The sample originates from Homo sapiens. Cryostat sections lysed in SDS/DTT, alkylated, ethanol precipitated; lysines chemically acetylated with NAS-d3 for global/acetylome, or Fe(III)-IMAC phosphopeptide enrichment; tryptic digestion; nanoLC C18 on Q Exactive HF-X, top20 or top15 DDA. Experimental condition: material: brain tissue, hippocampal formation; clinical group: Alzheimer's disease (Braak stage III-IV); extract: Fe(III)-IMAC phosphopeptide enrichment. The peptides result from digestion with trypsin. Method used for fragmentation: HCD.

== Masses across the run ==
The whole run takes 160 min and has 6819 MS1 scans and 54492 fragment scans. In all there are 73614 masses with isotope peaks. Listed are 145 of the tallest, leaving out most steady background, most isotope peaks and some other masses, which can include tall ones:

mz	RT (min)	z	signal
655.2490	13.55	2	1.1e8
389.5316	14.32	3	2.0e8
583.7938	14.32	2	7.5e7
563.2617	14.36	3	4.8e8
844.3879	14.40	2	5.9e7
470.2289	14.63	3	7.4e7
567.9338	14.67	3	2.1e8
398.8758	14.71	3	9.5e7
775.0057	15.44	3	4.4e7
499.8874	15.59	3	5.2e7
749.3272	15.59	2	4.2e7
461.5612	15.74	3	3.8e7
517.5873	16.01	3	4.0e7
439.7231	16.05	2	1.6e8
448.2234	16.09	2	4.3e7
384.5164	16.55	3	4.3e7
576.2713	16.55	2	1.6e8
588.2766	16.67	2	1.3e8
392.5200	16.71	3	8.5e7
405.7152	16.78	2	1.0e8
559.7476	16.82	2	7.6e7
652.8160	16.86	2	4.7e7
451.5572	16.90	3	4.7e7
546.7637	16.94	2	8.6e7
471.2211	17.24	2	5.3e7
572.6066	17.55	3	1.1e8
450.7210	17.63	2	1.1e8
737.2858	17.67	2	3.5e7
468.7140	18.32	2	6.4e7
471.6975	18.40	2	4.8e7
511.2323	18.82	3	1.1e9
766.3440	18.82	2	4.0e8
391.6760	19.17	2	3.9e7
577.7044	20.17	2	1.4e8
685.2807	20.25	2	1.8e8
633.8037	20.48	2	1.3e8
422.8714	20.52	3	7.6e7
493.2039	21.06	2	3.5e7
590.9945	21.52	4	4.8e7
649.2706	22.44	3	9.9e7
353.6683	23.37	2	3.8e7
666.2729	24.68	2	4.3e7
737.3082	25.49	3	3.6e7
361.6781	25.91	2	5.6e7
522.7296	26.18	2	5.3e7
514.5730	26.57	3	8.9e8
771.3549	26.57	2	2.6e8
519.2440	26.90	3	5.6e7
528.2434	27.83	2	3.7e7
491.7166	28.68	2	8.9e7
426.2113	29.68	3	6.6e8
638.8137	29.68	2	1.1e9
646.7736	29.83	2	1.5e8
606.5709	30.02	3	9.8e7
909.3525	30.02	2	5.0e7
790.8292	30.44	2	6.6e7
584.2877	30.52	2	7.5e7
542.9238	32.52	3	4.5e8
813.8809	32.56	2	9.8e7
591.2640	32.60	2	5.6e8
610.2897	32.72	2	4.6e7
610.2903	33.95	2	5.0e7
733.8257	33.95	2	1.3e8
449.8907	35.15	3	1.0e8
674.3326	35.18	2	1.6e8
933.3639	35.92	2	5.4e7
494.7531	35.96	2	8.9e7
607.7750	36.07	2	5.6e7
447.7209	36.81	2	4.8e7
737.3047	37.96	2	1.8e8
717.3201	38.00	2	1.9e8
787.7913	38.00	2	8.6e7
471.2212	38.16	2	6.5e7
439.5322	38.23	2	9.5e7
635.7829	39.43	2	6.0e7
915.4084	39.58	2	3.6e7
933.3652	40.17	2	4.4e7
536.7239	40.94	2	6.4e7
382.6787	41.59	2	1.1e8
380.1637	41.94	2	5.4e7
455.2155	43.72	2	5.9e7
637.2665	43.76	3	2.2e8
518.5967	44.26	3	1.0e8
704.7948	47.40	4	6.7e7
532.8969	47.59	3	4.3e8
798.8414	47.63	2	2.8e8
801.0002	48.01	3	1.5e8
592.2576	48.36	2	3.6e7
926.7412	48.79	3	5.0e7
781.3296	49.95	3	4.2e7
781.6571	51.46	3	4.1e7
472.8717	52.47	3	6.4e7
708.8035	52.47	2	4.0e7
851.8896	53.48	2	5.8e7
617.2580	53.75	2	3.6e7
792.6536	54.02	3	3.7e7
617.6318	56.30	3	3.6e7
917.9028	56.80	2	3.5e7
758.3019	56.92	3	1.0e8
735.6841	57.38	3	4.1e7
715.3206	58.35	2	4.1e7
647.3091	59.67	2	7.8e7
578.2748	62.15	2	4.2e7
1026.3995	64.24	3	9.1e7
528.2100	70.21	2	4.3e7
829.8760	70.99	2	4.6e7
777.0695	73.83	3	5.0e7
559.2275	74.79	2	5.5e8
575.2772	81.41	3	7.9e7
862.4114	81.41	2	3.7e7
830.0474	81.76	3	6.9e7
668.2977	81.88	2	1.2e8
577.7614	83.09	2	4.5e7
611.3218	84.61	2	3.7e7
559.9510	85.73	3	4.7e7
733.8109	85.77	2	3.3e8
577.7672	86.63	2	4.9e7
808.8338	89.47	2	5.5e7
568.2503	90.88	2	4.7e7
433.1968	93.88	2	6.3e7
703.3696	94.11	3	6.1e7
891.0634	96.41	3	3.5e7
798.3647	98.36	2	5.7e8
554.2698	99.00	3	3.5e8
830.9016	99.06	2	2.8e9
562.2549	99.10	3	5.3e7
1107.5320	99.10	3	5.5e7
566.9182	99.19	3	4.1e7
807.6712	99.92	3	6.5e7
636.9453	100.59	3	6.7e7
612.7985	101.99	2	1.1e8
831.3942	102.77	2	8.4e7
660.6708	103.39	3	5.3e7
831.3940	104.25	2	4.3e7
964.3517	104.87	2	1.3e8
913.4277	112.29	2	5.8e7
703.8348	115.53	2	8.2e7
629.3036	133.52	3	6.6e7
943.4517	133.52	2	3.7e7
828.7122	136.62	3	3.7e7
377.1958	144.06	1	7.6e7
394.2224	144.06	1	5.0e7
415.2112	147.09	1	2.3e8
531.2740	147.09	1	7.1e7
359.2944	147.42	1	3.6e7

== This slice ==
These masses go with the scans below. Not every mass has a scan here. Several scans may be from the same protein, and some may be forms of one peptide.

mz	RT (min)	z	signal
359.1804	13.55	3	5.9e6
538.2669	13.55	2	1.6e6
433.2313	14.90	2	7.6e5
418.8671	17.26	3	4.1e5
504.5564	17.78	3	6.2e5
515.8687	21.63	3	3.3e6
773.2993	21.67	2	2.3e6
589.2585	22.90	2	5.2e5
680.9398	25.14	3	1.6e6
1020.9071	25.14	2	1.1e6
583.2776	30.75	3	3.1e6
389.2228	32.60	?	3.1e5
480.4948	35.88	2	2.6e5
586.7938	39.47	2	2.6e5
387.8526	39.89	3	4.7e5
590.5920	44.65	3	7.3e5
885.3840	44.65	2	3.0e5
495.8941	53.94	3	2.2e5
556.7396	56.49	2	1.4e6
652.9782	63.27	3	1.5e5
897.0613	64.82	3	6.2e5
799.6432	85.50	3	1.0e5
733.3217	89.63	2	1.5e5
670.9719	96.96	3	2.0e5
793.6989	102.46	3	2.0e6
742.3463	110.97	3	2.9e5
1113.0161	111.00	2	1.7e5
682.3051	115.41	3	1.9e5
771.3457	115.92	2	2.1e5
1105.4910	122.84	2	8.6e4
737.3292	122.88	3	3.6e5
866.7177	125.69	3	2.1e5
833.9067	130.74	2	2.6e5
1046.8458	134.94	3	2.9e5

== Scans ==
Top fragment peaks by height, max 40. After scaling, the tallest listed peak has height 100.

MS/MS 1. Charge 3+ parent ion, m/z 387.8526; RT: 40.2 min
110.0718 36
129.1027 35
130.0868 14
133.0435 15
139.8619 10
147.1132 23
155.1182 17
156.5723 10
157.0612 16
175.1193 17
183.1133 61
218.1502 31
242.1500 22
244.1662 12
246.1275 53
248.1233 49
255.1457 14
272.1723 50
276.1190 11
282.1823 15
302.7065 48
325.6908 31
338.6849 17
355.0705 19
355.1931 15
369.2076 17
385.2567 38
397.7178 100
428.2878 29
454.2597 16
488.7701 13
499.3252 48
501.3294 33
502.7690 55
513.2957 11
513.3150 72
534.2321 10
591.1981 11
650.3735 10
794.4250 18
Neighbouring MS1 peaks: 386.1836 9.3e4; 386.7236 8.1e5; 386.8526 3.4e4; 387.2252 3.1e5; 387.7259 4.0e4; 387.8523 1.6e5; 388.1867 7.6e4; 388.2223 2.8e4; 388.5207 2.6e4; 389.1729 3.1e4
Ions assigned: 175.1193 y1+ +R; 272.1723 y2+ +P; 385.2567 y3+ +L; 513.3150 y4+ +Q; 650.3735 y5+ +H; 325.6908 y5++; 369.2076 y6++ +S; 794.4250 y7+ +G; 397.7178 y7++; 454.2597 y8++ +L; 255.1457 y2-NH3+; 488.7701 y9-H3PO4++; 157.0612 b2-H3PO4+; 355.1931 precursor-H3PO4+++; 242.1500 internal-QL; 110.0718 immonium H
Matches:
1) SS[+79.9663]LGSHQLPR, probability 80%
2) S[+79.9663]SLGSHQLPR, probability 20%

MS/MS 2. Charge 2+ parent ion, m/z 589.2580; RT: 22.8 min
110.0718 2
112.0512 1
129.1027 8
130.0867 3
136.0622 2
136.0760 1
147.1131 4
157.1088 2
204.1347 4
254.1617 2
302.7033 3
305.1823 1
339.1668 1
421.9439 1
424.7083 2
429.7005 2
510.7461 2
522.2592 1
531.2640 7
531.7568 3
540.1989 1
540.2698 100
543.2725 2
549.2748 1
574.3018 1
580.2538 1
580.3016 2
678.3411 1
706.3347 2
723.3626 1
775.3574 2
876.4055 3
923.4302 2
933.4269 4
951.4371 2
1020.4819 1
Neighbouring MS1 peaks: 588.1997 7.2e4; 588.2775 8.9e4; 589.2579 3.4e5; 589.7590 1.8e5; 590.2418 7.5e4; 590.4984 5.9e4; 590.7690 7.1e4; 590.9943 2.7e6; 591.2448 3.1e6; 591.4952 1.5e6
Ions assigned: 147.1131 y1+ +K; 204.1347 y2+ +G; 305.1823 y3+ +T; 254.1617 b2+ +RP; 543.2725 b5+ +ASM; 706.3347 b6+ +Y; 129.1027 y1-H2O+; 130.0867 y1-NH3+; 923.4302 y9-H3PO4+; 775.3574 b7-H3PO4+; 876.4055 b8-H3PO4+; 933.4269 b9-H3PO4+; 678.3411 a6+; 540.2698 precursor-H3PO4++; 580.2538 precursor-H2O++; 136.0760 immonium Y
Matches:
1) RPASMYS[+79.9663]TGK, probability 98%

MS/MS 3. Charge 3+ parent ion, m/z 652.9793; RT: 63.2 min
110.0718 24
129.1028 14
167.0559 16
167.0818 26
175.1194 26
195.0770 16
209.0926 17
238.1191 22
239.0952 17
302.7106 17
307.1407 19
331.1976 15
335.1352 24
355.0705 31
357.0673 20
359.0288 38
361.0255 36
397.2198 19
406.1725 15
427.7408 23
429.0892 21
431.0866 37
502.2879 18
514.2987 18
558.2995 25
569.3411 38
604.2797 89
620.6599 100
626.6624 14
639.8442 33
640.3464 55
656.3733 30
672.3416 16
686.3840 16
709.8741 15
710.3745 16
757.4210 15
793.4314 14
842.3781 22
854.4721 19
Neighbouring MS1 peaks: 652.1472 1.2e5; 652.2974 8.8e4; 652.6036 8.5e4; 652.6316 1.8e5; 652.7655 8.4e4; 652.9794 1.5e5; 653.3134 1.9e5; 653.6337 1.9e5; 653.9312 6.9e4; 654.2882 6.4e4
Ions assigned: 175.1194 y1+ +R; 569.3411 y5+; 656.3733 y6+ +S; 793.4314 y7+ +H; 397.2198 y7++; 502.2879 y9++ +PL; 639.8442 y12++ +SST; 110.0718 immonium H; 640.3464 y12++ M+1
Matches:
1) EGS[+79.9663]PARSSTPLHSPSPIR with an M+1 precursor, probability 65%
2) EGSPARSST[+79.9663]PLHSPSPIR with an M+1 precursor, probability 5%

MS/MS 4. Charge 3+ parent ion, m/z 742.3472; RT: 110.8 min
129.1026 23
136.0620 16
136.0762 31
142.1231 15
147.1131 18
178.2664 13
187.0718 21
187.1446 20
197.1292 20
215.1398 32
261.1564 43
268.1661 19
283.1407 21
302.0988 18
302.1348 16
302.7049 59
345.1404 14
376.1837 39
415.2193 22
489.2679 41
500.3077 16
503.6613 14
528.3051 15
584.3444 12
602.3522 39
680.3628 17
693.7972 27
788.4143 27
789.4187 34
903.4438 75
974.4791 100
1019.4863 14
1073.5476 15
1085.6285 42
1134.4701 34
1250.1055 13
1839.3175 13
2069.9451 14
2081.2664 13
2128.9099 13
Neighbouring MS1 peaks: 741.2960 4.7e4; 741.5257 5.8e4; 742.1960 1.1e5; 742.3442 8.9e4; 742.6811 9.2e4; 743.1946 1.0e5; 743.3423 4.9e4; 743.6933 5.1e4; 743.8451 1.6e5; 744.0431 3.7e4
Ions assigned: 147.1131 y1+ +K; 261.1564 y2+ +N; 376.1837 y3+ +D; 489.2679 y4+ +L; 602.3522 y5+ +I; 788.4143 y7+ +GE; 903.4438 y8+ +D; 974.4791 y9+ +A; 1073.5476 y10+ +V; 215.1398 b2+ +LT; 415.2193 b4+ +AE; 528.3051 b5+ +L; 129.1026 y1-H2O+; 584.3444 y5-H2O+; 197.1292 b2-H2O+; 268.1661 b3-H2O+; 1134.4701 b11-H2O+; 187.1446 a2+; 500.3077 a5+; 187.0718 internal-AD; 302.0988 internal-DGE; 302.1348 internal-TAE
Matches:
1) LTAELST[+79.9663]PDGSVADGEILDNK, probability 70%
2) LTAELS[+79.9663]TPDGSVADGEILDNK, probability 20%

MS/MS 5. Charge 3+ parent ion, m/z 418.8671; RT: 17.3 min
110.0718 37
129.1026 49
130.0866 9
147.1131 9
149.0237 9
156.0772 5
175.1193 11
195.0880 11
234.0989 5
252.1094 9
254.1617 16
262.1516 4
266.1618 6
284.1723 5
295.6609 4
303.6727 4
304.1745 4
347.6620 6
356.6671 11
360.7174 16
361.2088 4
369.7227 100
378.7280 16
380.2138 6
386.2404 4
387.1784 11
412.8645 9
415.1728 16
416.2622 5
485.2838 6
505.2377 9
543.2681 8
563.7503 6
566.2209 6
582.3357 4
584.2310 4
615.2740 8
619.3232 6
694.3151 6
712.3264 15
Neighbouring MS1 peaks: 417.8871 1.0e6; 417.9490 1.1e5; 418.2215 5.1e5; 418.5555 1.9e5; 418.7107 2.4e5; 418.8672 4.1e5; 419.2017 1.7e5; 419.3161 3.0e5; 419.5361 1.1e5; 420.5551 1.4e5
Ions assigned: 147.1131 y1+ +K; 284.1723 y2+ +H; 615.2740 y5+ +SDE; 712.3264 y6+ +P; 356.6671 y6++; 195.0880 b2+ +HG; 252.1094 b3+ +G; 415.1728 b4+ +Y; 543.2681 b5+ +K; 129.1026 y1-H2O+; 130.0866 y1-NH3+; 266.1618 y2-H2O+; 694.3151 y6-H2O+; 347.6620 y6-H2O++; 234.0989 b3-H2O+; 387.1784 a4+; 412.8645 precursor-H2O+++; 566.2209 internal-PSDEH; 110.0718 immonium H
Matches:
1) HGGYKPSDEHK, probability 99%

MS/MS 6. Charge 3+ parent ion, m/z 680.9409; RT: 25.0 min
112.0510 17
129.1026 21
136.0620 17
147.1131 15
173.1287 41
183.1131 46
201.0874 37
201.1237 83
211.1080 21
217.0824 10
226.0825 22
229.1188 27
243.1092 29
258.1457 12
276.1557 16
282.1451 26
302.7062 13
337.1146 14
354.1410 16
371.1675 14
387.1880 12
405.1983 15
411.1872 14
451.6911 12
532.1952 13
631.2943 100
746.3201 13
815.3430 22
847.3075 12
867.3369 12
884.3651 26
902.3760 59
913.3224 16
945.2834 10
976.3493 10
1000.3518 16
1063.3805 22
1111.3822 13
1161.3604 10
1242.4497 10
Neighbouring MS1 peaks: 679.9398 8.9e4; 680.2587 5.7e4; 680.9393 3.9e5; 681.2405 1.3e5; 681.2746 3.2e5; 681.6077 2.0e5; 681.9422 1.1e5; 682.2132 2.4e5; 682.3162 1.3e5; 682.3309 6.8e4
Ions assigned: 147.1131 y1+ +K; 276.1557 y2+ +E; 405.1983 y3+ +E; 631.2943 y5+ +PE; 746.3201 y6+ +D; 913.3224 y7+ +S[+79.9663]; 1000.3518 y8+ +S; 1242.4497 y10+ +NQ; 229.1188 b2+ +EV; 129.1026 y1-H2O+; 258.1457 y2-H2O+; 387.1880 y3-H2O+; 815.3430 y7-H3PO4+; 902.3760 y8-H3PO4+; 451.6911 y8-H3PO4++; 1111.3822 y9-NH3+; 211.1080 b2-H2O+; 282.1451 b3-H2O+; 411.1872 b4-H2O+; 201.1237 a2+; 201.0874 internal-AE; 243.1092 internal-NQ; 371.1675 internal-NQQ
Matches:
1) EVAENQQNQSS[+79.9663]DPEEEK, probability 99%

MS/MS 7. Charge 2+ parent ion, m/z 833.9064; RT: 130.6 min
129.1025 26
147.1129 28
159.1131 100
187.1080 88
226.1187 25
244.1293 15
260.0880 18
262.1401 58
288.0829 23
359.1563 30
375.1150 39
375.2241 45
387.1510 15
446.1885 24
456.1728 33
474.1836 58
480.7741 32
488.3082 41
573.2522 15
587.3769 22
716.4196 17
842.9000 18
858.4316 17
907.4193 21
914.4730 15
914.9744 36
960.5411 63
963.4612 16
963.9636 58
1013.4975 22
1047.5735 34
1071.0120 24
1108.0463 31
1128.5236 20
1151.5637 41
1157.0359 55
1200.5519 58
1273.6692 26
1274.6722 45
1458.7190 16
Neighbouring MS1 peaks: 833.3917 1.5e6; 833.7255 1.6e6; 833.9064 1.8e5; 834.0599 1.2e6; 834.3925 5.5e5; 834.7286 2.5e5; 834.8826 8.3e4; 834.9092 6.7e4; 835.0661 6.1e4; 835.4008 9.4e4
Ions assigned: nothing assigned
Matches:
1) LAVEALS[+79.9663]SLDGDLAGR, probability 40%
2) LAVEALSS[+79.9663]LDGDLAGR, probability 20%
3) RAEYSPC[+57.0215]RGNTLSR, probability 10%

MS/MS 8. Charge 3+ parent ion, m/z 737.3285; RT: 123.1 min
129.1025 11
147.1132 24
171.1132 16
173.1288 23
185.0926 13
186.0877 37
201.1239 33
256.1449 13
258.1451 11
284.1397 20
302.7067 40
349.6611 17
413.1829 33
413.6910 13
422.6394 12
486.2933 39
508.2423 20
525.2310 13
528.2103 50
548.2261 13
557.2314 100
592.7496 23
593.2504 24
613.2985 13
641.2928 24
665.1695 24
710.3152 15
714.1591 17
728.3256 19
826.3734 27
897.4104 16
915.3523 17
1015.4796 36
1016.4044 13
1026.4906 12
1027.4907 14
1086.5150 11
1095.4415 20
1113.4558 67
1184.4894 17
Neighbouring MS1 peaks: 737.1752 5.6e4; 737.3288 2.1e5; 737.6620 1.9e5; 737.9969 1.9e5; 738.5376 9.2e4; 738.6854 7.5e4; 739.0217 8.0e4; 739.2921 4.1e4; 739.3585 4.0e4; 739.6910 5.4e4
Ions assigned: 147.1132 y1+ +K; 486.2933 y4+ +PLE; 915.3523 y7+ +M[+15.9949]DS[+79.9663]; 1016.4044 y8+ +T; 1113.4558 y9+ +P; 557.2314 y9++; 1184.4894 y10+ +A; 592.7496 y10++; 201.1239 b2+ +LS; 613.2985 b5+ +PWE; 728.3256 b6+ +D; 1026.4906 b9+ +LGQ; 129.1025 y1-H2O+; 258.1451 y2-H2O+; 1015.4796 y9-H3PO4+; 1095.4415 y9-H2O+; 508.2423 y9-H3PO4++; 525.2310 y9-CH4SO++; 548.2261 y9-H2O++; 1086.5150 y10-H3PO4+; 710.3152 b6-H2O+; 173.1288 a2+; 171.1132 internal-LG; 185.0926 internal-SP; 186.0877 internal-GQ; 256.1449 internal-PW-CO; 284.1397 internal-PW; 413.1829 internal-PWE; 528.2103 internal-PWED; 641.2928 internal-PWEDL; 593.2504 y10++ M+1; 1027.4907 b9+ M+1
Matches:
1) LSPWEDLGQAPTM[+15.9949]DS[+79.9663]PLEK, probability 98%

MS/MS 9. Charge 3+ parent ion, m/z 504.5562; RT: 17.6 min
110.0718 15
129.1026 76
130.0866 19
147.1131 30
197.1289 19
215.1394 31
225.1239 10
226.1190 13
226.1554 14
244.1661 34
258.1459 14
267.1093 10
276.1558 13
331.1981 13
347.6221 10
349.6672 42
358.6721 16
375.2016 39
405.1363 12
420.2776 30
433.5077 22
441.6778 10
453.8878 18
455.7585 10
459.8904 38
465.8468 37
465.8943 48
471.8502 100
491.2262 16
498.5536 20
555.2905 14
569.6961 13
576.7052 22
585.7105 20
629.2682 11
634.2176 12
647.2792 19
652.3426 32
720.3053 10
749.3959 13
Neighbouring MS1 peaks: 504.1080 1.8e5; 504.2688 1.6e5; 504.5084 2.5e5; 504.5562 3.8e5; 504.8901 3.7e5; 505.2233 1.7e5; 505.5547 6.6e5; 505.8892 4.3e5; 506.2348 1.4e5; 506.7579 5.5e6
Ions assigned: 147.1131 y1+ +K; 244.1661 y2+ +P; 331.1981 y3+ +S; 555.2905 y5+ +SH; 652.3426 y6+ +P; 749.3959 y7+ +P; 375.2016 y7++; 129.1026 y1-H2O+; 130.0866 y1-NH3+; 226.1554 y2-H2O+; 226.1190 y4-NH3++; 225.1239 b2-H2O+; 491.2262 b4-H2O+; 215.1394 a2+; 498.5536 precursor-H2O+++; 110.0718 immonium H
Matches:
1) EIEHSS[+79.9663]PPSHSPK, probability 75%
2) EIEHS[+79.9663]SPPSHSPK, probability 25%

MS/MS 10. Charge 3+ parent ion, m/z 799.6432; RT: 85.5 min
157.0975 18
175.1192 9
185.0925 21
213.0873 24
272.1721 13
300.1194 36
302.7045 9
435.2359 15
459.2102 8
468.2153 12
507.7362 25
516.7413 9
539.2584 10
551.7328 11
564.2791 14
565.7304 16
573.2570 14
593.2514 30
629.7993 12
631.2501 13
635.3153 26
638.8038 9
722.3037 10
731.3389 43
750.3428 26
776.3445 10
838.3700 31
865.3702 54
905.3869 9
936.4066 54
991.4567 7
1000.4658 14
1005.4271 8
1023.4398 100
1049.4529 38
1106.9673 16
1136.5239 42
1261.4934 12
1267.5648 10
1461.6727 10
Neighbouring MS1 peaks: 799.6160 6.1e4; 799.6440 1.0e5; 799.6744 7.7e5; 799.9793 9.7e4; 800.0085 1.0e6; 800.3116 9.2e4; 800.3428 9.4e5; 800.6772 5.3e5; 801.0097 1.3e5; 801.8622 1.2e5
Ions assigned: 175.1192 y1+ +R; 776.3445 y6+; 905.3869 y7+ +E; 1261.4934 y10-NH3+; 631.2501 y10-NH3++
Matches:
1) LPEGPVDS[+79.9663]EDDEEEDEEIDR, probability 60%

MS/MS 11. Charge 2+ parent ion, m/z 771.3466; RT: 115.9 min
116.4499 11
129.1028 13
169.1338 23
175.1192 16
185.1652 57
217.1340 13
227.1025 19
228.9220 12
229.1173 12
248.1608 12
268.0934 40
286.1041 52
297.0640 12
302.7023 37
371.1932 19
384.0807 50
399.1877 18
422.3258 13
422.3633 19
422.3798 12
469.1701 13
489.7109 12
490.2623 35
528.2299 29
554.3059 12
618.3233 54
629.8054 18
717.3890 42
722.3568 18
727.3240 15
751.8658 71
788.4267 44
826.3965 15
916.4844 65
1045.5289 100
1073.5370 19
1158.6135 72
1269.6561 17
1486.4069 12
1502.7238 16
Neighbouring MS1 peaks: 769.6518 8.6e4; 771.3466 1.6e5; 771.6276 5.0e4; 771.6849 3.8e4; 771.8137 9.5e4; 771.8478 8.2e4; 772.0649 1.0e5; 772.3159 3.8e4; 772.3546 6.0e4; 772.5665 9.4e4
Ions assigned: 175.1192 y1+ +R; 490.2623 y4+ +SLD; 618.3233 y5+ +Q; 717.3890 y6+ +V; 788.4267 y7+ +A; 916.4844 y8+ +Q; 1045.5289 y9+ +E; 1158.6135 y10+ +I; 384.0807 b3+ +S[+79.9663]SE; 1269.6561 y11-H2O+; 286.1041 b3-H3PO4+; 399.1877 b4-H3PO4+; 528.2299 b5-H3PO4+; 727.3240 b7-H3PO4+; 826.3965 b8-H3PO4+; 722.3568 precursor-H3PO4++; 229.1173 internal-LD; 371.1932 internal-IEQ
Matches:
1) S[+79.9663]SEIEQAVQSLDR, probability 60%
2) SS[+79.9663]EIEQAVQSLDR, probability 40%

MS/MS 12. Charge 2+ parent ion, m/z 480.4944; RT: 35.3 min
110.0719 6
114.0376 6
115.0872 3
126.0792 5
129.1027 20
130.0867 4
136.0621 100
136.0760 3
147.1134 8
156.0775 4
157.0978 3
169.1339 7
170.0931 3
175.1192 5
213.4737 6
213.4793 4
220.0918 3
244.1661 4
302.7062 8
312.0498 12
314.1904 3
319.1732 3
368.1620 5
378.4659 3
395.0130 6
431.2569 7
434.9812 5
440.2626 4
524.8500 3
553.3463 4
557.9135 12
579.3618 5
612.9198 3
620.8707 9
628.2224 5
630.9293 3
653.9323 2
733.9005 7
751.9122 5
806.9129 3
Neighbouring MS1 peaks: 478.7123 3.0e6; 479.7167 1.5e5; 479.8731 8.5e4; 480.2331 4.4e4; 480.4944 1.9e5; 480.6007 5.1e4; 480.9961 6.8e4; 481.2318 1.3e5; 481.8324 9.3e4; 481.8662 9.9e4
Ions assigned: nothing assigned
Matches: unassigned

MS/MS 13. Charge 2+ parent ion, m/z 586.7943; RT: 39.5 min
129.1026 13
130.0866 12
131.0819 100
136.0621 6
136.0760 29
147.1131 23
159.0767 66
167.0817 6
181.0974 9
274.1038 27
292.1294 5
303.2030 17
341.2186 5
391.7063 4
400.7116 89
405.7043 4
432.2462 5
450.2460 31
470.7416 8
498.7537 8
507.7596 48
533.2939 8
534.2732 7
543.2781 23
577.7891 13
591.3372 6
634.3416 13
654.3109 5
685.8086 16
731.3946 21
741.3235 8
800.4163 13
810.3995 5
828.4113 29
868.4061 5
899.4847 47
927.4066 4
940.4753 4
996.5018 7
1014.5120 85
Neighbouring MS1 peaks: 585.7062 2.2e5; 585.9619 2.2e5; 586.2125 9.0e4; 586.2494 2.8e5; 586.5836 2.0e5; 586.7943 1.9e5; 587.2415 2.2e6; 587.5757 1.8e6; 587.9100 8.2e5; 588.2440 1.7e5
Ions assigned: 147.1131 y1+ +K; 303.2030 y3+ +GV; 432.2462 y4+ +E; 533.2939 y5+ +T; 634.3416 y6+ +T; 731.3946 y7+ +P; 800.4163 y8+ +S[-18.0106]; 400.7116 y8++; 899.4847 y9+ +V; 450.2460 y9++; 1014.5120 y10+ +D; 507.7596 y10++; 543.2781 y11++ +A; 159.0767 b2+ +SA; 274.1038 b3+ +D; 927.4066 b10+; 129.1026 y1-H2O+; 130.0866 y1-NH3+; 391.7063 y8-H2O++; 996.5018 y10-H2O+; 498.7537 y10-H2O++; 534.2732 y11-H2O++; 131.0819 a2+; 577.7891 precursor-H2O++; 167.0817 internal-S[-18.0106]P
Matches:
1) SADVS[-18.0106]PTTEGVK, probability 90%

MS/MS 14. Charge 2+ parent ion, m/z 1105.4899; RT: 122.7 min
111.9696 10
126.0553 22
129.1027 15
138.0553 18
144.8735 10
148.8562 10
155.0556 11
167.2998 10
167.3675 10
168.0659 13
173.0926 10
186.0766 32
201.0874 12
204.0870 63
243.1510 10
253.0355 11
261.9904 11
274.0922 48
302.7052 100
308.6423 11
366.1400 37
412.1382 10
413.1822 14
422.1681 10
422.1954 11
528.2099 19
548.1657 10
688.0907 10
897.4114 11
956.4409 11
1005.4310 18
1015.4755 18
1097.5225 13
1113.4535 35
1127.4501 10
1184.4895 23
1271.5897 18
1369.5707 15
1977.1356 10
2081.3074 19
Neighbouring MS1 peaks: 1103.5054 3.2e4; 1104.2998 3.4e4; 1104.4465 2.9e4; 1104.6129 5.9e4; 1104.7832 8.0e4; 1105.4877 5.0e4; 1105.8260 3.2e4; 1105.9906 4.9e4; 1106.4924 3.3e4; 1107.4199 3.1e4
Ions assigned: 1113.4535 y9+; 1184.4895 y10+ +A; 1369.5707 y12+ +GQ; 1005.4310 y17++; 1097.5225 b10+; 129.1027 y1-H2O+; 1015.4755 y9-H3PO4+; 1271.5897 y12-H3PO4+; 956.4409 y17-H3PO4++
Matches:
1) LSPWEDLGQAPTM[+15.9949]DS[+79.9663]PLEK, probability 55%

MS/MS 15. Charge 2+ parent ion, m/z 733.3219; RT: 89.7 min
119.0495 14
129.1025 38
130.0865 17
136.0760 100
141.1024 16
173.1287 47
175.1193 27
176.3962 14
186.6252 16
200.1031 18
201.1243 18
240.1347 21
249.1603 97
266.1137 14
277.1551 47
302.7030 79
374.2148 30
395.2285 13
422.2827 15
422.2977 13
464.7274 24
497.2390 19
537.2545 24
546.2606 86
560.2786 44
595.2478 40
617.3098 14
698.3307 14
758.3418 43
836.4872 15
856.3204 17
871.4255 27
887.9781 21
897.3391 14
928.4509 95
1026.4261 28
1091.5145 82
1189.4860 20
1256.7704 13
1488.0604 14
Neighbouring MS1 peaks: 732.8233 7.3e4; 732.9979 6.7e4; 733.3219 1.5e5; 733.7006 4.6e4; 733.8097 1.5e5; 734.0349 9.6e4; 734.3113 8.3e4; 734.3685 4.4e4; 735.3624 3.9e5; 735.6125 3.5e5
Ions assigned: nothing assigned
Matches: unidentified

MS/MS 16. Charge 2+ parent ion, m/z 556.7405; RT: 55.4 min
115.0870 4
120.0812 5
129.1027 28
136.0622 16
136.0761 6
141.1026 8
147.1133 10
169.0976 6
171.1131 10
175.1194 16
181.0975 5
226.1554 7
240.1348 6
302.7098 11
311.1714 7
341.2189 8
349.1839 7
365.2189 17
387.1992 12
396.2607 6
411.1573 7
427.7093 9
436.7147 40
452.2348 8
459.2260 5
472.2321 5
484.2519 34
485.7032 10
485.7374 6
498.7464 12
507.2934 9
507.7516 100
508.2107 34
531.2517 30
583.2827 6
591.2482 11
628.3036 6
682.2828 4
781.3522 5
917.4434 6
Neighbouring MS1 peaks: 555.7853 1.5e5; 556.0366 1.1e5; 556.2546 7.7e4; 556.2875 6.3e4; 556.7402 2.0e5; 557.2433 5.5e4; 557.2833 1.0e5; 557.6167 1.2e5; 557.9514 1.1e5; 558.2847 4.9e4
Ions assigned: nothing assigned
Matches: unidentified

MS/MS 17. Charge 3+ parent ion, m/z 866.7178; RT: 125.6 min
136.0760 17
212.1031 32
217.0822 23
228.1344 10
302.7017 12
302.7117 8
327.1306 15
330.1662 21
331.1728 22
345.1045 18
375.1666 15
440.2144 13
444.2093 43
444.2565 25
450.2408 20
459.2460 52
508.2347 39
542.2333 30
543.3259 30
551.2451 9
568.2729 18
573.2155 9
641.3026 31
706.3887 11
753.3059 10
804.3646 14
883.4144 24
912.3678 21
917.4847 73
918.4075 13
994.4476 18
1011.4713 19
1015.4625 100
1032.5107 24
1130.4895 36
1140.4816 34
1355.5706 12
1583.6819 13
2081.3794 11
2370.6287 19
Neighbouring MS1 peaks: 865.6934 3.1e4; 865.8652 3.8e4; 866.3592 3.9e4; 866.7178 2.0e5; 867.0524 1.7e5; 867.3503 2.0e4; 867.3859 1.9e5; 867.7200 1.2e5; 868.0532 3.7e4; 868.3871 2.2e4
Ions assigned: 542.2333 y4+; 641.3026 y5+ +V; 804.3646 y6+ +Y; 918.4075 y7+ +N; 1015.4625 y8+ +P; 508.2347 y8++; 1130.4895 y9+ +D; 217.0822 b2+ +TD; 330.1662 b3+ +L; 444.2093 b4+ +N; 883.4144 b8+; 1011.4713 b9+ +Q; 1355.5706 b13+; 1583.6819 b15+ +LD; 331.1728 y3-H3PO4+; 444.2565 y4-H3PO4+; 543.3259 y5-H3PO4+; 706.3887 y6-H3PO4+; 917.4847 y8-H3PO4+; 459.2460 y8-H3PO4++; 1032.5107 y9-H3PO4+; 753.3059 b7-NH3+; 994.4476 b9-NH3+; 212.1031 internal-NP; 228.1344 internal-LN; 327.1306 internal-NPD; 345.1045 internal-GGDD; 375.1666 internal-PNY; 440.2144 internal-DLNP; 568.2729 internal-PDNLQ; 136.0760 immonium Y
Matches:
1) TDLNPDNLQGGDDLDPNYVLSS[+79.9663]R, probability 70%
2) TDLNPDNLQGGDDLDPNYVLS[+79.9663]SR, probability 30%

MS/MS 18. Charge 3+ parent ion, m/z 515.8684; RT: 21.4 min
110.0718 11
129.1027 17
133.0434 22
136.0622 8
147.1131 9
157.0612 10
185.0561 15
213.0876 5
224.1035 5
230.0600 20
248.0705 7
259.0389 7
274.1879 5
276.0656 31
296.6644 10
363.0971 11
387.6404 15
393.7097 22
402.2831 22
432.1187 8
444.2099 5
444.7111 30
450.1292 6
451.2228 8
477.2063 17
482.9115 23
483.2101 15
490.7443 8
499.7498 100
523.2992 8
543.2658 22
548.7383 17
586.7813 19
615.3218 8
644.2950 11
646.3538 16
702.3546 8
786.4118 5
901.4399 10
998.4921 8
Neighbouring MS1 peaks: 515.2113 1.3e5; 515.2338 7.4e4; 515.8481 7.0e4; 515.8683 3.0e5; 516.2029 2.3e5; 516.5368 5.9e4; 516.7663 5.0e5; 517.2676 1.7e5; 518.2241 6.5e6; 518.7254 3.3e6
Ions assigned: 147.1131 y1+ +K; 402.2831 y3+ +VR; 646.3538 y5+ +ED; 548.7383 y9++; 276.0656 b2+ +C[+57.0215]D; 363.0971 b3+ +S; 450.1292 b4+ +S; 129.1027 y1-H2O+; 786.4118 y7-H3PO4+; 393.7097 y7-H3PO4++; 901.4399 y8-H3PO4+; 451.2228 y8-H3PO4++; 998.4921 y9-H3PO4+; 499.7498 y9-H3PO4++; 543.2658 y10-H3PO4++; 586.7813 y11-H3PO4++; 644.2950 y12-H3PO4++; 432.1187 b4-H2O+; 133.0434 a1+; 248.0705 a2+; 483.2101 precursor-H3PO4+++; 213.0876 internal-PD
Matches:
1) C[+57.0215]DSSPDS[+79.9663]AEDVRK, probability 99%

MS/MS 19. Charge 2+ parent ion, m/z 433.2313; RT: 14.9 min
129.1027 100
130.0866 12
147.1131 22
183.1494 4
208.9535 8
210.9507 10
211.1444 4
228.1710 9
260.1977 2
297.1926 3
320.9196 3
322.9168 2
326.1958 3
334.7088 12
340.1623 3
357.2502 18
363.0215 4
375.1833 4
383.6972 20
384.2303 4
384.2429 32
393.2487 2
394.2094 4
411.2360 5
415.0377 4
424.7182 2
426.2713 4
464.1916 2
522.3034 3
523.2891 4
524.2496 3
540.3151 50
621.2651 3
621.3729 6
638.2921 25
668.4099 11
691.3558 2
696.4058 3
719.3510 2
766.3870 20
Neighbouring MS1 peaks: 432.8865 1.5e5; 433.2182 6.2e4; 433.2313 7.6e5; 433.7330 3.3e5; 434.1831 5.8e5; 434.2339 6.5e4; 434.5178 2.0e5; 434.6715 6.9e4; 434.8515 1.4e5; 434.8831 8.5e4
Ions assigned: 147.1131 y1+ +K; 260.1977 y2+ +L; 357.2502 y3+ +P; 524.2496 y4+ +S[+79.9663]; 638.2921 y5+ +N; 766.3870 y6+ +K; 383.6972 y6++; 228.1710 b2+ +VK; 719.3510 b6+; 129.1027 y1-H2O+; 130.0866 y1-NH3+; 426.2713 y4-H3PO4+; 540.3151 y5-H3PO4+; 621.2651 y5-NH3+; 668.4099 y6-H3PO4+; 334.7088 y6-H3PO4++; 375.1833 y6-NH3++; 211.1444 b2-NH3+; 411.2360 b4-H3PO4+; 621.3729 b6-H3PO4+; 691.3558 a6+; 384.2429 precursor-H3PO4++; 424.7182 precursor-NH3++
Matches:
1) VKNS[+79.9663]PLK, probability 99%

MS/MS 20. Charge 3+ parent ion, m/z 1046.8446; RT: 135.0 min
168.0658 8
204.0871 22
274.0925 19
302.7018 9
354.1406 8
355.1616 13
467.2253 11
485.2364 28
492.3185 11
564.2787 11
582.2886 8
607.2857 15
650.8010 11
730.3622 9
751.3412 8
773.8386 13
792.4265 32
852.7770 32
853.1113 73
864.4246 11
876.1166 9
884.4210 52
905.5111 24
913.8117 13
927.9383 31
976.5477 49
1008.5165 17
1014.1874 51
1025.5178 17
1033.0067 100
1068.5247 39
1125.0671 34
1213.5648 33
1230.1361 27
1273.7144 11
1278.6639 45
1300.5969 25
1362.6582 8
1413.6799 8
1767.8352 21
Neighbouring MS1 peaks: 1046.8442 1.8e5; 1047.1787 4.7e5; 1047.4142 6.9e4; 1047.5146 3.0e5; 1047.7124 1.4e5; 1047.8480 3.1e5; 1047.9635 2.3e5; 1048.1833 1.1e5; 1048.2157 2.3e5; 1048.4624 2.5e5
Ions assigned: 751.3412 y6+; 864.4246 y7+ +L; 1213.5648 y10+ +PHD; 607.2857 y10++; 1300.5969 y11+ +S; 650.8010 y11++; 1413.6799 y12+ +I; 1767.8352 y16+; 884.4210 y16++; 927.9383 y17++ +S; 1033.0067 y19++ +PL; 1068.5247 y20++ +A; 1125.0671 y21++ +L; 1230.1361 y23++ +PI; 1278.6639 y24++ +P; 485.2364 b6-H3PO4+; 582.2886 b7-H3PO4+; 792.4265 b9-H3PO4+; 905.5111 b10-H3PO4+; 976.5477 b11-H3PO4+; 1273.7144 b14-H3PO4+; 1014.1874 precursor-H3PO4+++; 355.1616 internal-PGAE; 492.3185 internal-PPILA
Matches:
1) ASGSLS[+79.9663]PPILAPLSPGAEISPHDLSLESC[+57.0215]R, probability 45%
2) ASGS[+79.9663]LSPPILAPLSPGAEISPHDLSLESC[+57.0215]R, probability 30%
3) AS[+79.9663]GSLSPPILAPLSPGAEISPHDLSLESC[+57.0215]R, probability 15%

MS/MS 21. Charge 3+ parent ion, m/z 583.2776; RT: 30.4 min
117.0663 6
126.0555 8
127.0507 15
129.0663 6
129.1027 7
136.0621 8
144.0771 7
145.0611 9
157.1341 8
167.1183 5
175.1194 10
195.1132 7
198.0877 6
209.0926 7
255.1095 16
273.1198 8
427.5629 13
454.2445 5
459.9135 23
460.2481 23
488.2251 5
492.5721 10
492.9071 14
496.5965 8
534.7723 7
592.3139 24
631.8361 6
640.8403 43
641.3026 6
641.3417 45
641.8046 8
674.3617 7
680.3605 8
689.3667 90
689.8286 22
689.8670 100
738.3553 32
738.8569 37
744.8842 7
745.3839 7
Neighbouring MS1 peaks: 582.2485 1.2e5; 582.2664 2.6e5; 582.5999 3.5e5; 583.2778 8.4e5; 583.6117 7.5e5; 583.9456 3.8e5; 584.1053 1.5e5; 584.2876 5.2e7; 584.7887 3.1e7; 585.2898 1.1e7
Ions assigned: 175.1194 y1+ +R; 641.3026 y11++; 689.8286 y12++ +P; 738.3553 y13++ +P; 492.5721 y13+++; 145.0611 b2+ +GS; 273.1198 b3+ +Q; 592.3139 y11-H3PO4++; 640.8403 y12-H3PO4++; 689.3667 y13-H3PO4++; 127.0507 b2-H2O+; 255.1095 b3-H2O+; 117.0663 a2+; 167.1183 internal-PP-CO; 195.1132 internal-PP; 492.9071 y13+++ M+1; 641.3417 y12-H3PO4++ M+1; 641.8046 y11++ M+1; 689.8670 y13-H3PO4++ M+1; 738.8569 y13++ M+1
Matches:
1) GSQPPPAAESQS[+79.9663]SLRR, probability 30%
2) GSQPPPAAESQSS[+79.9663]LRR, probability 30%
3) GSQPPPAAES[+79.9663]QSSLRR, probability 25%

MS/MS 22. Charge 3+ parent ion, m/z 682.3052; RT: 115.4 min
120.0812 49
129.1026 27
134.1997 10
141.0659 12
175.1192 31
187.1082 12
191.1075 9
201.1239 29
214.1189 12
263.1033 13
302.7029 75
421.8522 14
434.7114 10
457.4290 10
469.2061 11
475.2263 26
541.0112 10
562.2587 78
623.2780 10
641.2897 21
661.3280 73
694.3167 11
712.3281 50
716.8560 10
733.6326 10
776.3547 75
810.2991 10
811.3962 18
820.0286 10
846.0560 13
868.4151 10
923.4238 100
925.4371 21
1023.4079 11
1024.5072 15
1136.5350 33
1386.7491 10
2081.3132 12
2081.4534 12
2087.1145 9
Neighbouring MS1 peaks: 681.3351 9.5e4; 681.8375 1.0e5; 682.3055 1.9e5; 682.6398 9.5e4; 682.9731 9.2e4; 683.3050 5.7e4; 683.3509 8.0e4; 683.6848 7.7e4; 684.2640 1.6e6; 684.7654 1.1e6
Ions assigned: 175.1192 y1+ +R; 475.2263 y4+ +NAD; 562.2587 y5+ +S; 661.3280 y6+ +V; 776.3547 y7+ +D; 923.4238 y8+ +F; 1136.5350 y11+ +GGV; 810.2991 b9+; 1023.4079 b12+ +VGG; 141.0659 b2-H3PO4+; 469.2061 b6-H3PO4+; 641.2897 b8-H3PO4+; 712.3281 b9-H3PO4+; 811.3962 b10-H3PO4+; 868.4151 b11-H3PO4+; 925.4371 b12-H3PO4+; 1024.5072 b13-H3PO4+; 187.1082 internal-VS; 214.1189 internal-GGV; 263.1033 internal-FD; 120.0812 immonium F
Matches:
1) GT[+79.9663]GGVDTAAVGGVFDVSNADR, probability 70%
2) GTGGVDT[+79.9663]AAVGGVFDVSNADR, probability 25%

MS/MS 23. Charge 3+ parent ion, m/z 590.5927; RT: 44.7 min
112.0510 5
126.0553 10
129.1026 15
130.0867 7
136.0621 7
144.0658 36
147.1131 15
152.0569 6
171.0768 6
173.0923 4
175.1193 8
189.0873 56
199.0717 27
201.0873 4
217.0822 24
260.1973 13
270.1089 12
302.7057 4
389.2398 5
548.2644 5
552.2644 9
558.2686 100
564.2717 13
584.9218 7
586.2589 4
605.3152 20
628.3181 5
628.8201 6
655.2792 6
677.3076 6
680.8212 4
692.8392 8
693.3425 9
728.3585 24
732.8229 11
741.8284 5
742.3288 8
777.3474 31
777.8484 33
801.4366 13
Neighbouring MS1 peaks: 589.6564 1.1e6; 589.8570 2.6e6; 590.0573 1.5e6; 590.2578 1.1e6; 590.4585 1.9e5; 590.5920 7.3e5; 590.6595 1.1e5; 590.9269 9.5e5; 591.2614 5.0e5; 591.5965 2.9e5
Ions assigned: 147.1131 y1+ +K; 260.1973 y2+ +I; 389.2398 y3+ +E; 605.3152 y5+ +SE; 801.4366 y7+ +PV; 677.3076 y11++; 741.8284 y12++ +E; 777.3474 y13++ +A; 217.0822 b2+ +DT; 129.1026 y1-H2O+; 130.0867 y1-NH3+; 628.3181 y11-H3PO4++; 692.8392 y12-H3PO4++; 732.8229 y12-H2O++; 728.3585 y13-H3PO4++; 199.0717 b2-H2O+; 270.1089 b3-H2O+; 189.0873 a2+; 584.9218 precursor-NH3+++; 173.0923 internal-TA; 201.0873 internal-AE; 628.8201 y11-H3PO4++ M+1; 693.3425 y12-H3PO4++ M+1; 777.8484 y13++ M+1
Matches:
1) DTAENRDS[+79.9663]PVSEEIK, probability 99%

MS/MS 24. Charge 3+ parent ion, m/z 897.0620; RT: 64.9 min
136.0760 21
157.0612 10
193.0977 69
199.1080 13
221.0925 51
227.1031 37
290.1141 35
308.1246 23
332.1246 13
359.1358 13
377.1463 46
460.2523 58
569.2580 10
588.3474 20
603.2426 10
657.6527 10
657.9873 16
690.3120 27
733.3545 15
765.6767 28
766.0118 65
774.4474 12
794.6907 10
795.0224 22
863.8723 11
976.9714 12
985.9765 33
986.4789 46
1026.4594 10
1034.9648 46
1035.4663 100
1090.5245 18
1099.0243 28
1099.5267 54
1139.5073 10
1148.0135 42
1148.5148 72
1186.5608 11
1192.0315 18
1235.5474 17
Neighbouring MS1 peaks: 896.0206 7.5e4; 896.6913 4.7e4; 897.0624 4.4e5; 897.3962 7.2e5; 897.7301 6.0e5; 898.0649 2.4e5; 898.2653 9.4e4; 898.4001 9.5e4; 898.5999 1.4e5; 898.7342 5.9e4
Ions assigned: 460.2523 y4+; 588.3474 y5+ +K; 774.4474 y7+ +SV; 1034.9648 y19++; 1148.0135 y21++ +PE; 794.6907 y22+++ +S; 221.0925 b2+ +GY; 308.1246 b3+ +S; 863.8723 y16-NH3++; 985.9765 y19-H3PO4++; 1026.4594 y19-NH3++; 1099.0243 y21-H3PO4++; 1139.5073 y21-NH3++; 290.1141 b3-H2O+; 377.1463 b4-H2O+; 603.2426 b6-H2O+; 193.0977 a2+; 199.1080 internal-PE-CO; 227.1031 internal-PE; 569.2580 internal-PDIQD; 136.0760 immonium Y; 795.0224 y22+++ M+1; 986.4789 y19-H3PO4++ M+1; 1035.4663 y19++ M+1; 1099.5267 y21-H3PO4++ M+1; 1148.5148 y21++ M+1
Matches:
1) GYSSPEPDIQDSSGS[+79.9663]EAQSVKPSTR, probability 40%
2) GYSSPEPDIQDSS[+79.9663]GSEAQSVKPSTR, probability 25%
3) GYSSPEPDIQDS[+79.9663]SGSEAQSVKPSTR, probability 25%

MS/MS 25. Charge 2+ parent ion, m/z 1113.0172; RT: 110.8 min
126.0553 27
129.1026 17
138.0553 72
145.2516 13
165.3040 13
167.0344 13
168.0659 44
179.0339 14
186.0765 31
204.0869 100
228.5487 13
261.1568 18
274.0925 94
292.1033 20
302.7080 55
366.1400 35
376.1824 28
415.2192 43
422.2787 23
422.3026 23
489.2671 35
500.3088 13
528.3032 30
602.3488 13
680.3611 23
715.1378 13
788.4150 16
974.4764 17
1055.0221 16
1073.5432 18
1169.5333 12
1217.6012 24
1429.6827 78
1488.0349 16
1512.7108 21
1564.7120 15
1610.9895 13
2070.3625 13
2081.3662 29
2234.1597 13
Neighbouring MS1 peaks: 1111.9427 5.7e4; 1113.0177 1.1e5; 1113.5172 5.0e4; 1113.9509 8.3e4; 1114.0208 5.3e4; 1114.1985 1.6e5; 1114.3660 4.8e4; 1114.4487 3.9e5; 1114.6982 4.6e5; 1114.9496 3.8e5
Ions assigned: 261.1568 y2+ +NK; 376.1824 y3+ +D; 489.2671 y4+ +L; 602.3488 y5+ +I; 788.4150 y7+ +GE; 974.4764 y9+ +AD; 1073.5432 y10+ +V; 1217.6012 y12+ +GS; 1429.6827 y14+ +PD; 415.2192 b4+; 528.3032 b5+ +L; 129.1026 y1-H2O+; 1512.7108 y15-H3PO4+; 500.3088 a5+
Matches:
1) LTAELST[+79.9663]PDGSVADGEILDNK, probability 85%
2) LTAELS[+79.9663]TPDGSVADGEILDNK, probability 10%

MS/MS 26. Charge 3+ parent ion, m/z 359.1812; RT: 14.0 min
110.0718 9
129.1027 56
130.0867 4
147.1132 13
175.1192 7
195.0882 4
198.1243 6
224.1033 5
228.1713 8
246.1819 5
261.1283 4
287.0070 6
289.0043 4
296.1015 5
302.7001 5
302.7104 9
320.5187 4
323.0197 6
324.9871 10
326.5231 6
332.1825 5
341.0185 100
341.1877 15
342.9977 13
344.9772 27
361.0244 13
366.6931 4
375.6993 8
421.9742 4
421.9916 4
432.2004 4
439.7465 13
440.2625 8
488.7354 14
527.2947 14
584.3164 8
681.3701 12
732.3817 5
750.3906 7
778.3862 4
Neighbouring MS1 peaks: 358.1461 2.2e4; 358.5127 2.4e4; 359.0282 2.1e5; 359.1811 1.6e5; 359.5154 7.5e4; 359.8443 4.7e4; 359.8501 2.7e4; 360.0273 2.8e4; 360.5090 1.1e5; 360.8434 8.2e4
Ions assigned: 147.1132 y1+ +K; 246.1819 y2+ +V; 440.2625 y4+ +GH; 527.2947 y5+ +S; 584.3164 y6+ +G; 681.3701 y7+ +P; 341.1877 y7++; 488.7354 y9++ +KS[+79.9663]; 228.1713 b2+ +VK; 129.1027 y1-H2O+; 130.0867 y1-NH3+; 332.1825 y7-H2O++; 750.3906 y8-H3PO4+; 375.6993 y8-H3PO4++; 439.7465 y9-H3PO4++; 732.3817 b8-H3PO4+; 366.6931 b8-H3PO4++; 326.5231 precursor-H3PO4+++; 110.0718 immonium H
Matches:
1) VKS[+79.9663]PGSGHVK, probability 99%

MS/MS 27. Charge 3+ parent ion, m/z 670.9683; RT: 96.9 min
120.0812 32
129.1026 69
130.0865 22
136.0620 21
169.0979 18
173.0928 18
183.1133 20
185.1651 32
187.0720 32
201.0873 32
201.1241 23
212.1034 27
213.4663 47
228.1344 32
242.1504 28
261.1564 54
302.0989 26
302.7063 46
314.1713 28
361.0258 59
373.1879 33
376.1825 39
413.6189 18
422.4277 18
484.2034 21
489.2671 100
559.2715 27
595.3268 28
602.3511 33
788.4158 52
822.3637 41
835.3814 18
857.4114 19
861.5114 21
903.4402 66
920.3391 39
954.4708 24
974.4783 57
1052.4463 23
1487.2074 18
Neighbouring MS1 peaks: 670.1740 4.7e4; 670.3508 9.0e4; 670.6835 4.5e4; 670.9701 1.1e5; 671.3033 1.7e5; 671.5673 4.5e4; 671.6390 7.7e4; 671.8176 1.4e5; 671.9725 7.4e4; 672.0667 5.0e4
Relative to scan 25, the neutral mass is about 214.14 Da lighter. The peaks in common include that scan's y2+, y3+, y4+, y5+, y7+ and y9+. Moved by the same mass: scan 25's b4+ to 201.0873 (b2+ here), b5+ to 314.1713 (b3+ here).
Ions assigned: 261.1564 y2+ +NK; 376.1825 y3+ +D; 489.2671 y4+ +L; 602.3511 y5+ +I; 788.4158 y7+ +GE; 903.4402 y8+ +D; 974.4783 y9+ +A; 201.0873 b2+ +AE; 314.1713 b3+ +L; 129.1026 y1-H2O+; 130.0865 y1-NH3+; 920.3391 b9-H2O+; 173.0928 a2+; 302.0989 internal-DGE
Matches:
1) AELST[+79.9663]PDGSVADGEILDNK, probability 70%
2) AELS[+79.9663]TPDGSVADGEILDNK, probability 25%
3) AELSTPDGS[+79.9663]VADGEILDNK, probability 5%

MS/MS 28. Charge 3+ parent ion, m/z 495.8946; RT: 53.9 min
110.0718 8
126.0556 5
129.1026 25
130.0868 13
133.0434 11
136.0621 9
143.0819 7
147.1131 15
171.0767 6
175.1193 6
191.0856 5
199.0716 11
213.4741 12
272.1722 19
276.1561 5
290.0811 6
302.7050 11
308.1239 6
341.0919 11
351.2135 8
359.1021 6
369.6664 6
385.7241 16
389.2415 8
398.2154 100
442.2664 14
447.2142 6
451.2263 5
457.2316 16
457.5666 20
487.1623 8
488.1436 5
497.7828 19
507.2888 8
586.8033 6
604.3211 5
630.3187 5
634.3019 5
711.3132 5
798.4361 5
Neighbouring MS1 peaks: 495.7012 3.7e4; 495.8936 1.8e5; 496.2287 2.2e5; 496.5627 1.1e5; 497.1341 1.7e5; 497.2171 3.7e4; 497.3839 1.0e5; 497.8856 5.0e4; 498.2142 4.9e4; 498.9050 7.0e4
Ions assigned: 147.1131 y1+ +K; 276.1561 y2+ +E; 389.2415 y3+ +L; 351.2135 y6++ +PSK; 129.1026 y1-H2O+; 130.0868 y1-NH3+; 385.7241 y7-H3PO4++; 442.2664 y8-H3PO4++; 586.8033 y10-H3PO4++; 630.3187 y11-H3PO4++; 199.0716 b2-NH3+; 359.1021 b3-NH3+; 487.1623 b4-H2O+; 488.1436 b4-NH3+; 133.0434 immonium C(cam)
Matches:
1) QSC[+57.0215]ELS[+79.9663]PSKLEK, probability 98%

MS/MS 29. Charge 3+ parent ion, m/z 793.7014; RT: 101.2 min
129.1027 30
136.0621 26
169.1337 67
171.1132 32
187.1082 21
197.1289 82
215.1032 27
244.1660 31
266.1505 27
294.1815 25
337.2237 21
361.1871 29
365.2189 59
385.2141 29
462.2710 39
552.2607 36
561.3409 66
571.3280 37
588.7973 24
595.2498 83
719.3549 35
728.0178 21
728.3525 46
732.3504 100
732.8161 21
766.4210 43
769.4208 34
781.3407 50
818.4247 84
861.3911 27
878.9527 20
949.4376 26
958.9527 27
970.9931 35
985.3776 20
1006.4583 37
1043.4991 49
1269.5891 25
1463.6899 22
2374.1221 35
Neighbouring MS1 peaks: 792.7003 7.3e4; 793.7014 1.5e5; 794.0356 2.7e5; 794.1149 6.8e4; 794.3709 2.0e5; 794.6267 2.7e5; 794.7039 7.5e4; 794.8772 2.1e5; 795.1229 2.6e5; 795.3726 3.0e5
Ions assigned: 244.1660 y2+ +PK; 595.2498 y5+ +PSS[+79.9663]; 949.4376 y9+; 1006.4583 y10+ +G; 552.2607 y11++ +P; 732.8161 y14++ +PPS[+79.9663]; 781.3407 y15++ +P; 197.1289 b2+ +VP; 294.1815 b3+ +P; 365.2189 b4+ +A; 462.2710 b5+ +P; 561.3409 b6+ +V; 818.4247 b8+ +PC[+57.0215]; 129.1027 y1-H2O+; 1269.5891 y13-H3PO4+; 1463.6899 y15-H3PO4+; 732.3504 y15-H3PO4++; 958.9527 y19-H3PO4++; 169.1337 a2+; 337.2237 a4+; 171.1132 internal-AV; 266.1505 internal-PPA
Matches:
1) VPPAPVPC[+57.0215]PPPS[+79.9663]PGPSAVPSS[+79.9663]PK, probability 80%
2) VPPAPVPC[+57.0215]PPPS[+79.9663]PGPSAVPS[+79.9663]SPK, probability 20%

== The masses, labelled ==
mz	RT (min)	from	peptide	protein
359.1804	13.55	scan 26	VKS[+79.9663]PGSGHVK	TRIM2
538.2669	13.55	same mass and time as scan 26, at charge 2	VKS[+79.9663]PGSGHVK	TRIM2
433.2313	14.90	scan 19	VKNS[+79.9663]PLK	STXBP5
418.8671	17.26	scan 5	HGGYKPSDEHK	CKB
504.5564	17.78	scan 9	EIEHSS[+79.9663]PPSHSPK (site uncertain)	GPR155
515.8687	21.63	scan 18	C[+57.0215]DSSPDS[+79.9663]AEDVRK	AHSG
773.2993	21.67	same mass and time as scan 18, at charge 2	C[+57.0215]DSSPDS[+79.9663]AEDVRK	AHSG
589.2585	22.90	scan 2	RPASMYS[+79.9663]TGK	TRIM2
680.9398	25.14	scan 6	EVAENQQNQSS[+79.9663]DPEEEK	EPB41L2
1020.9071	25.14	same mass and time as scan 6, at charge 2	EVAENQQNQSS[+79.9663]DPEEEK	EPB41L2
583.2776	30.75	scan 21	GSQPPPAAESQS[+79.9663]SLRR (site uncertain)	EPB41L2
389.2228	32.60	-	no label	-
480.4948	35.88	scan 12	no label	-
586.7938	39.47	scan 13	SADVS[-18.0106]PTTEGVK	TRIM2
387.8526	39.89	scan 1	SS[+79.9663]LGSHQLPR (site uncertain)	BAG3
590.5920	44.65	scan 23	DTAENRDS[+79.9663]PVSEEIK	GPR155
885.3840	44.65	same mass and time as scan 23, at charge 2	DTAENRDS[+79.9663]PVSEEIK	GPR155
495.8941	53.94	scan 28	QSC[+57.0215]ELS[+79.9663]PSKLEK	RASA1
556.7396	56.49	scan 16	no label	-
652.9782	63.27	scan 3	EGS[+79.9663]PARSSTPLHSPSPIR with an M+1 precursor (uncertain)	BAG3, if the peptide is right
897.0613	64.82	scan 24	GYSSPEPDIQDSSGS[+79.9663]EAQSVKPSTR (site uncertain)	OSBPL8
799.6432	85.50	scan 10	LPEGPVDS[+79.9663]EDDEEEDEEIDR (uncertain)	RAPGEF6, if the peptide is right
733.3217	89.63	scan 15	no label	-
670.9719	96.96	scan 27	AELST[+79.9663]PDGSVADGEILDNK (site uncertain)	TRIM2
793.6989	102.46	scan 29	VPPAPVPC[+57.0215]PPPS[+79.9663]PGPSAVPSS[+79.9663]PK (site uncertain)	BAG3
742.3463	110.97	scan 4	LTAELST[+79.9663]PDGSVADGEILDNK (site uncertain)	TRIM2
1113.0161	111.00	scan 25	LTAELST[+79.9663]PDGSVADGEILDNK (site uncertain)	TRIM2
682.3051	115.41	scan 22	GT[+79.9663]GGVDTAAVGGVFDVSNADR (site uncertain)	CKB
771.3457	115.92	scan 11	S[+79.9663]SEIEQAVQSLDR (site uncertain)	ARPC5L
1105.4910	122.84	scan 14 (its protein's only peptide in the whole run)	LSPWEDLGQAPTM[+15.9949]DS[+79.9663]PLEK (uncertain)	PLPPR2, if the peptide is right (rests on one peptide)
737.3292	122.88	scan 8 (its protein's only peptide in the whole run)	LSPWEDLGQAPTM[+15.9949]DS[+79.9663]PLEK	PLPPR2 (rests on one peptide)
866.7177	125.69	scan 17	TDLNPDNLQGGDDLDPNYVLSS[+79.9663]R (site uncertain)	CKB
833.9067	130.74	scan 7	LAVEALS[+79.9663]SLDGDLAGR (only a guess)	CKB, if the peptide is right
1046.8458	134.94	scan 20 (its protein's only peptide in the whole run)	ASGSLS[+79.9663]PPILAPLSPGAEISPHDLSLESC[+57.0215]R (site uncertain)	SH2B1 (rests on one peptide)

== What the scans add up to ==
- Scans 1 and 29: 2 peptides of BAG family molecular chaperone regulator 3 (BAG3, O95817). These scans cover residues 194-203 and 366-388 of its 575 residues. Scan 3 may belong here too.
- Scans 2, 4, 13, 25, 26 and 27: 5 peptides of Tripartite motif-containing protein 2 (TRIM2, Q9C040). These scans cover residues 365-385, 424-435, 438-447 and 453-462 of its 744 residues.
- Scans 5, 17 and 22: 3 peptides of Creatine kinase B-type (CKB, P12277). These scans cover residues 97-130 and 321-341 of its 381 residues. Scan 7 may belong here too.
- Scans 6 and 21: 2 peptides of Band 4.1-like protein 2 (EPB41L2, O43491). These scans cover residues 29-61 of its 1005 residues.
- Scans 9 and 23: 2 peptides of Lysosomal cholesterol signaling protein (GPR155, Q7Z3F1). These scans cover residues 734-748 and 857-869 of its 870 residues.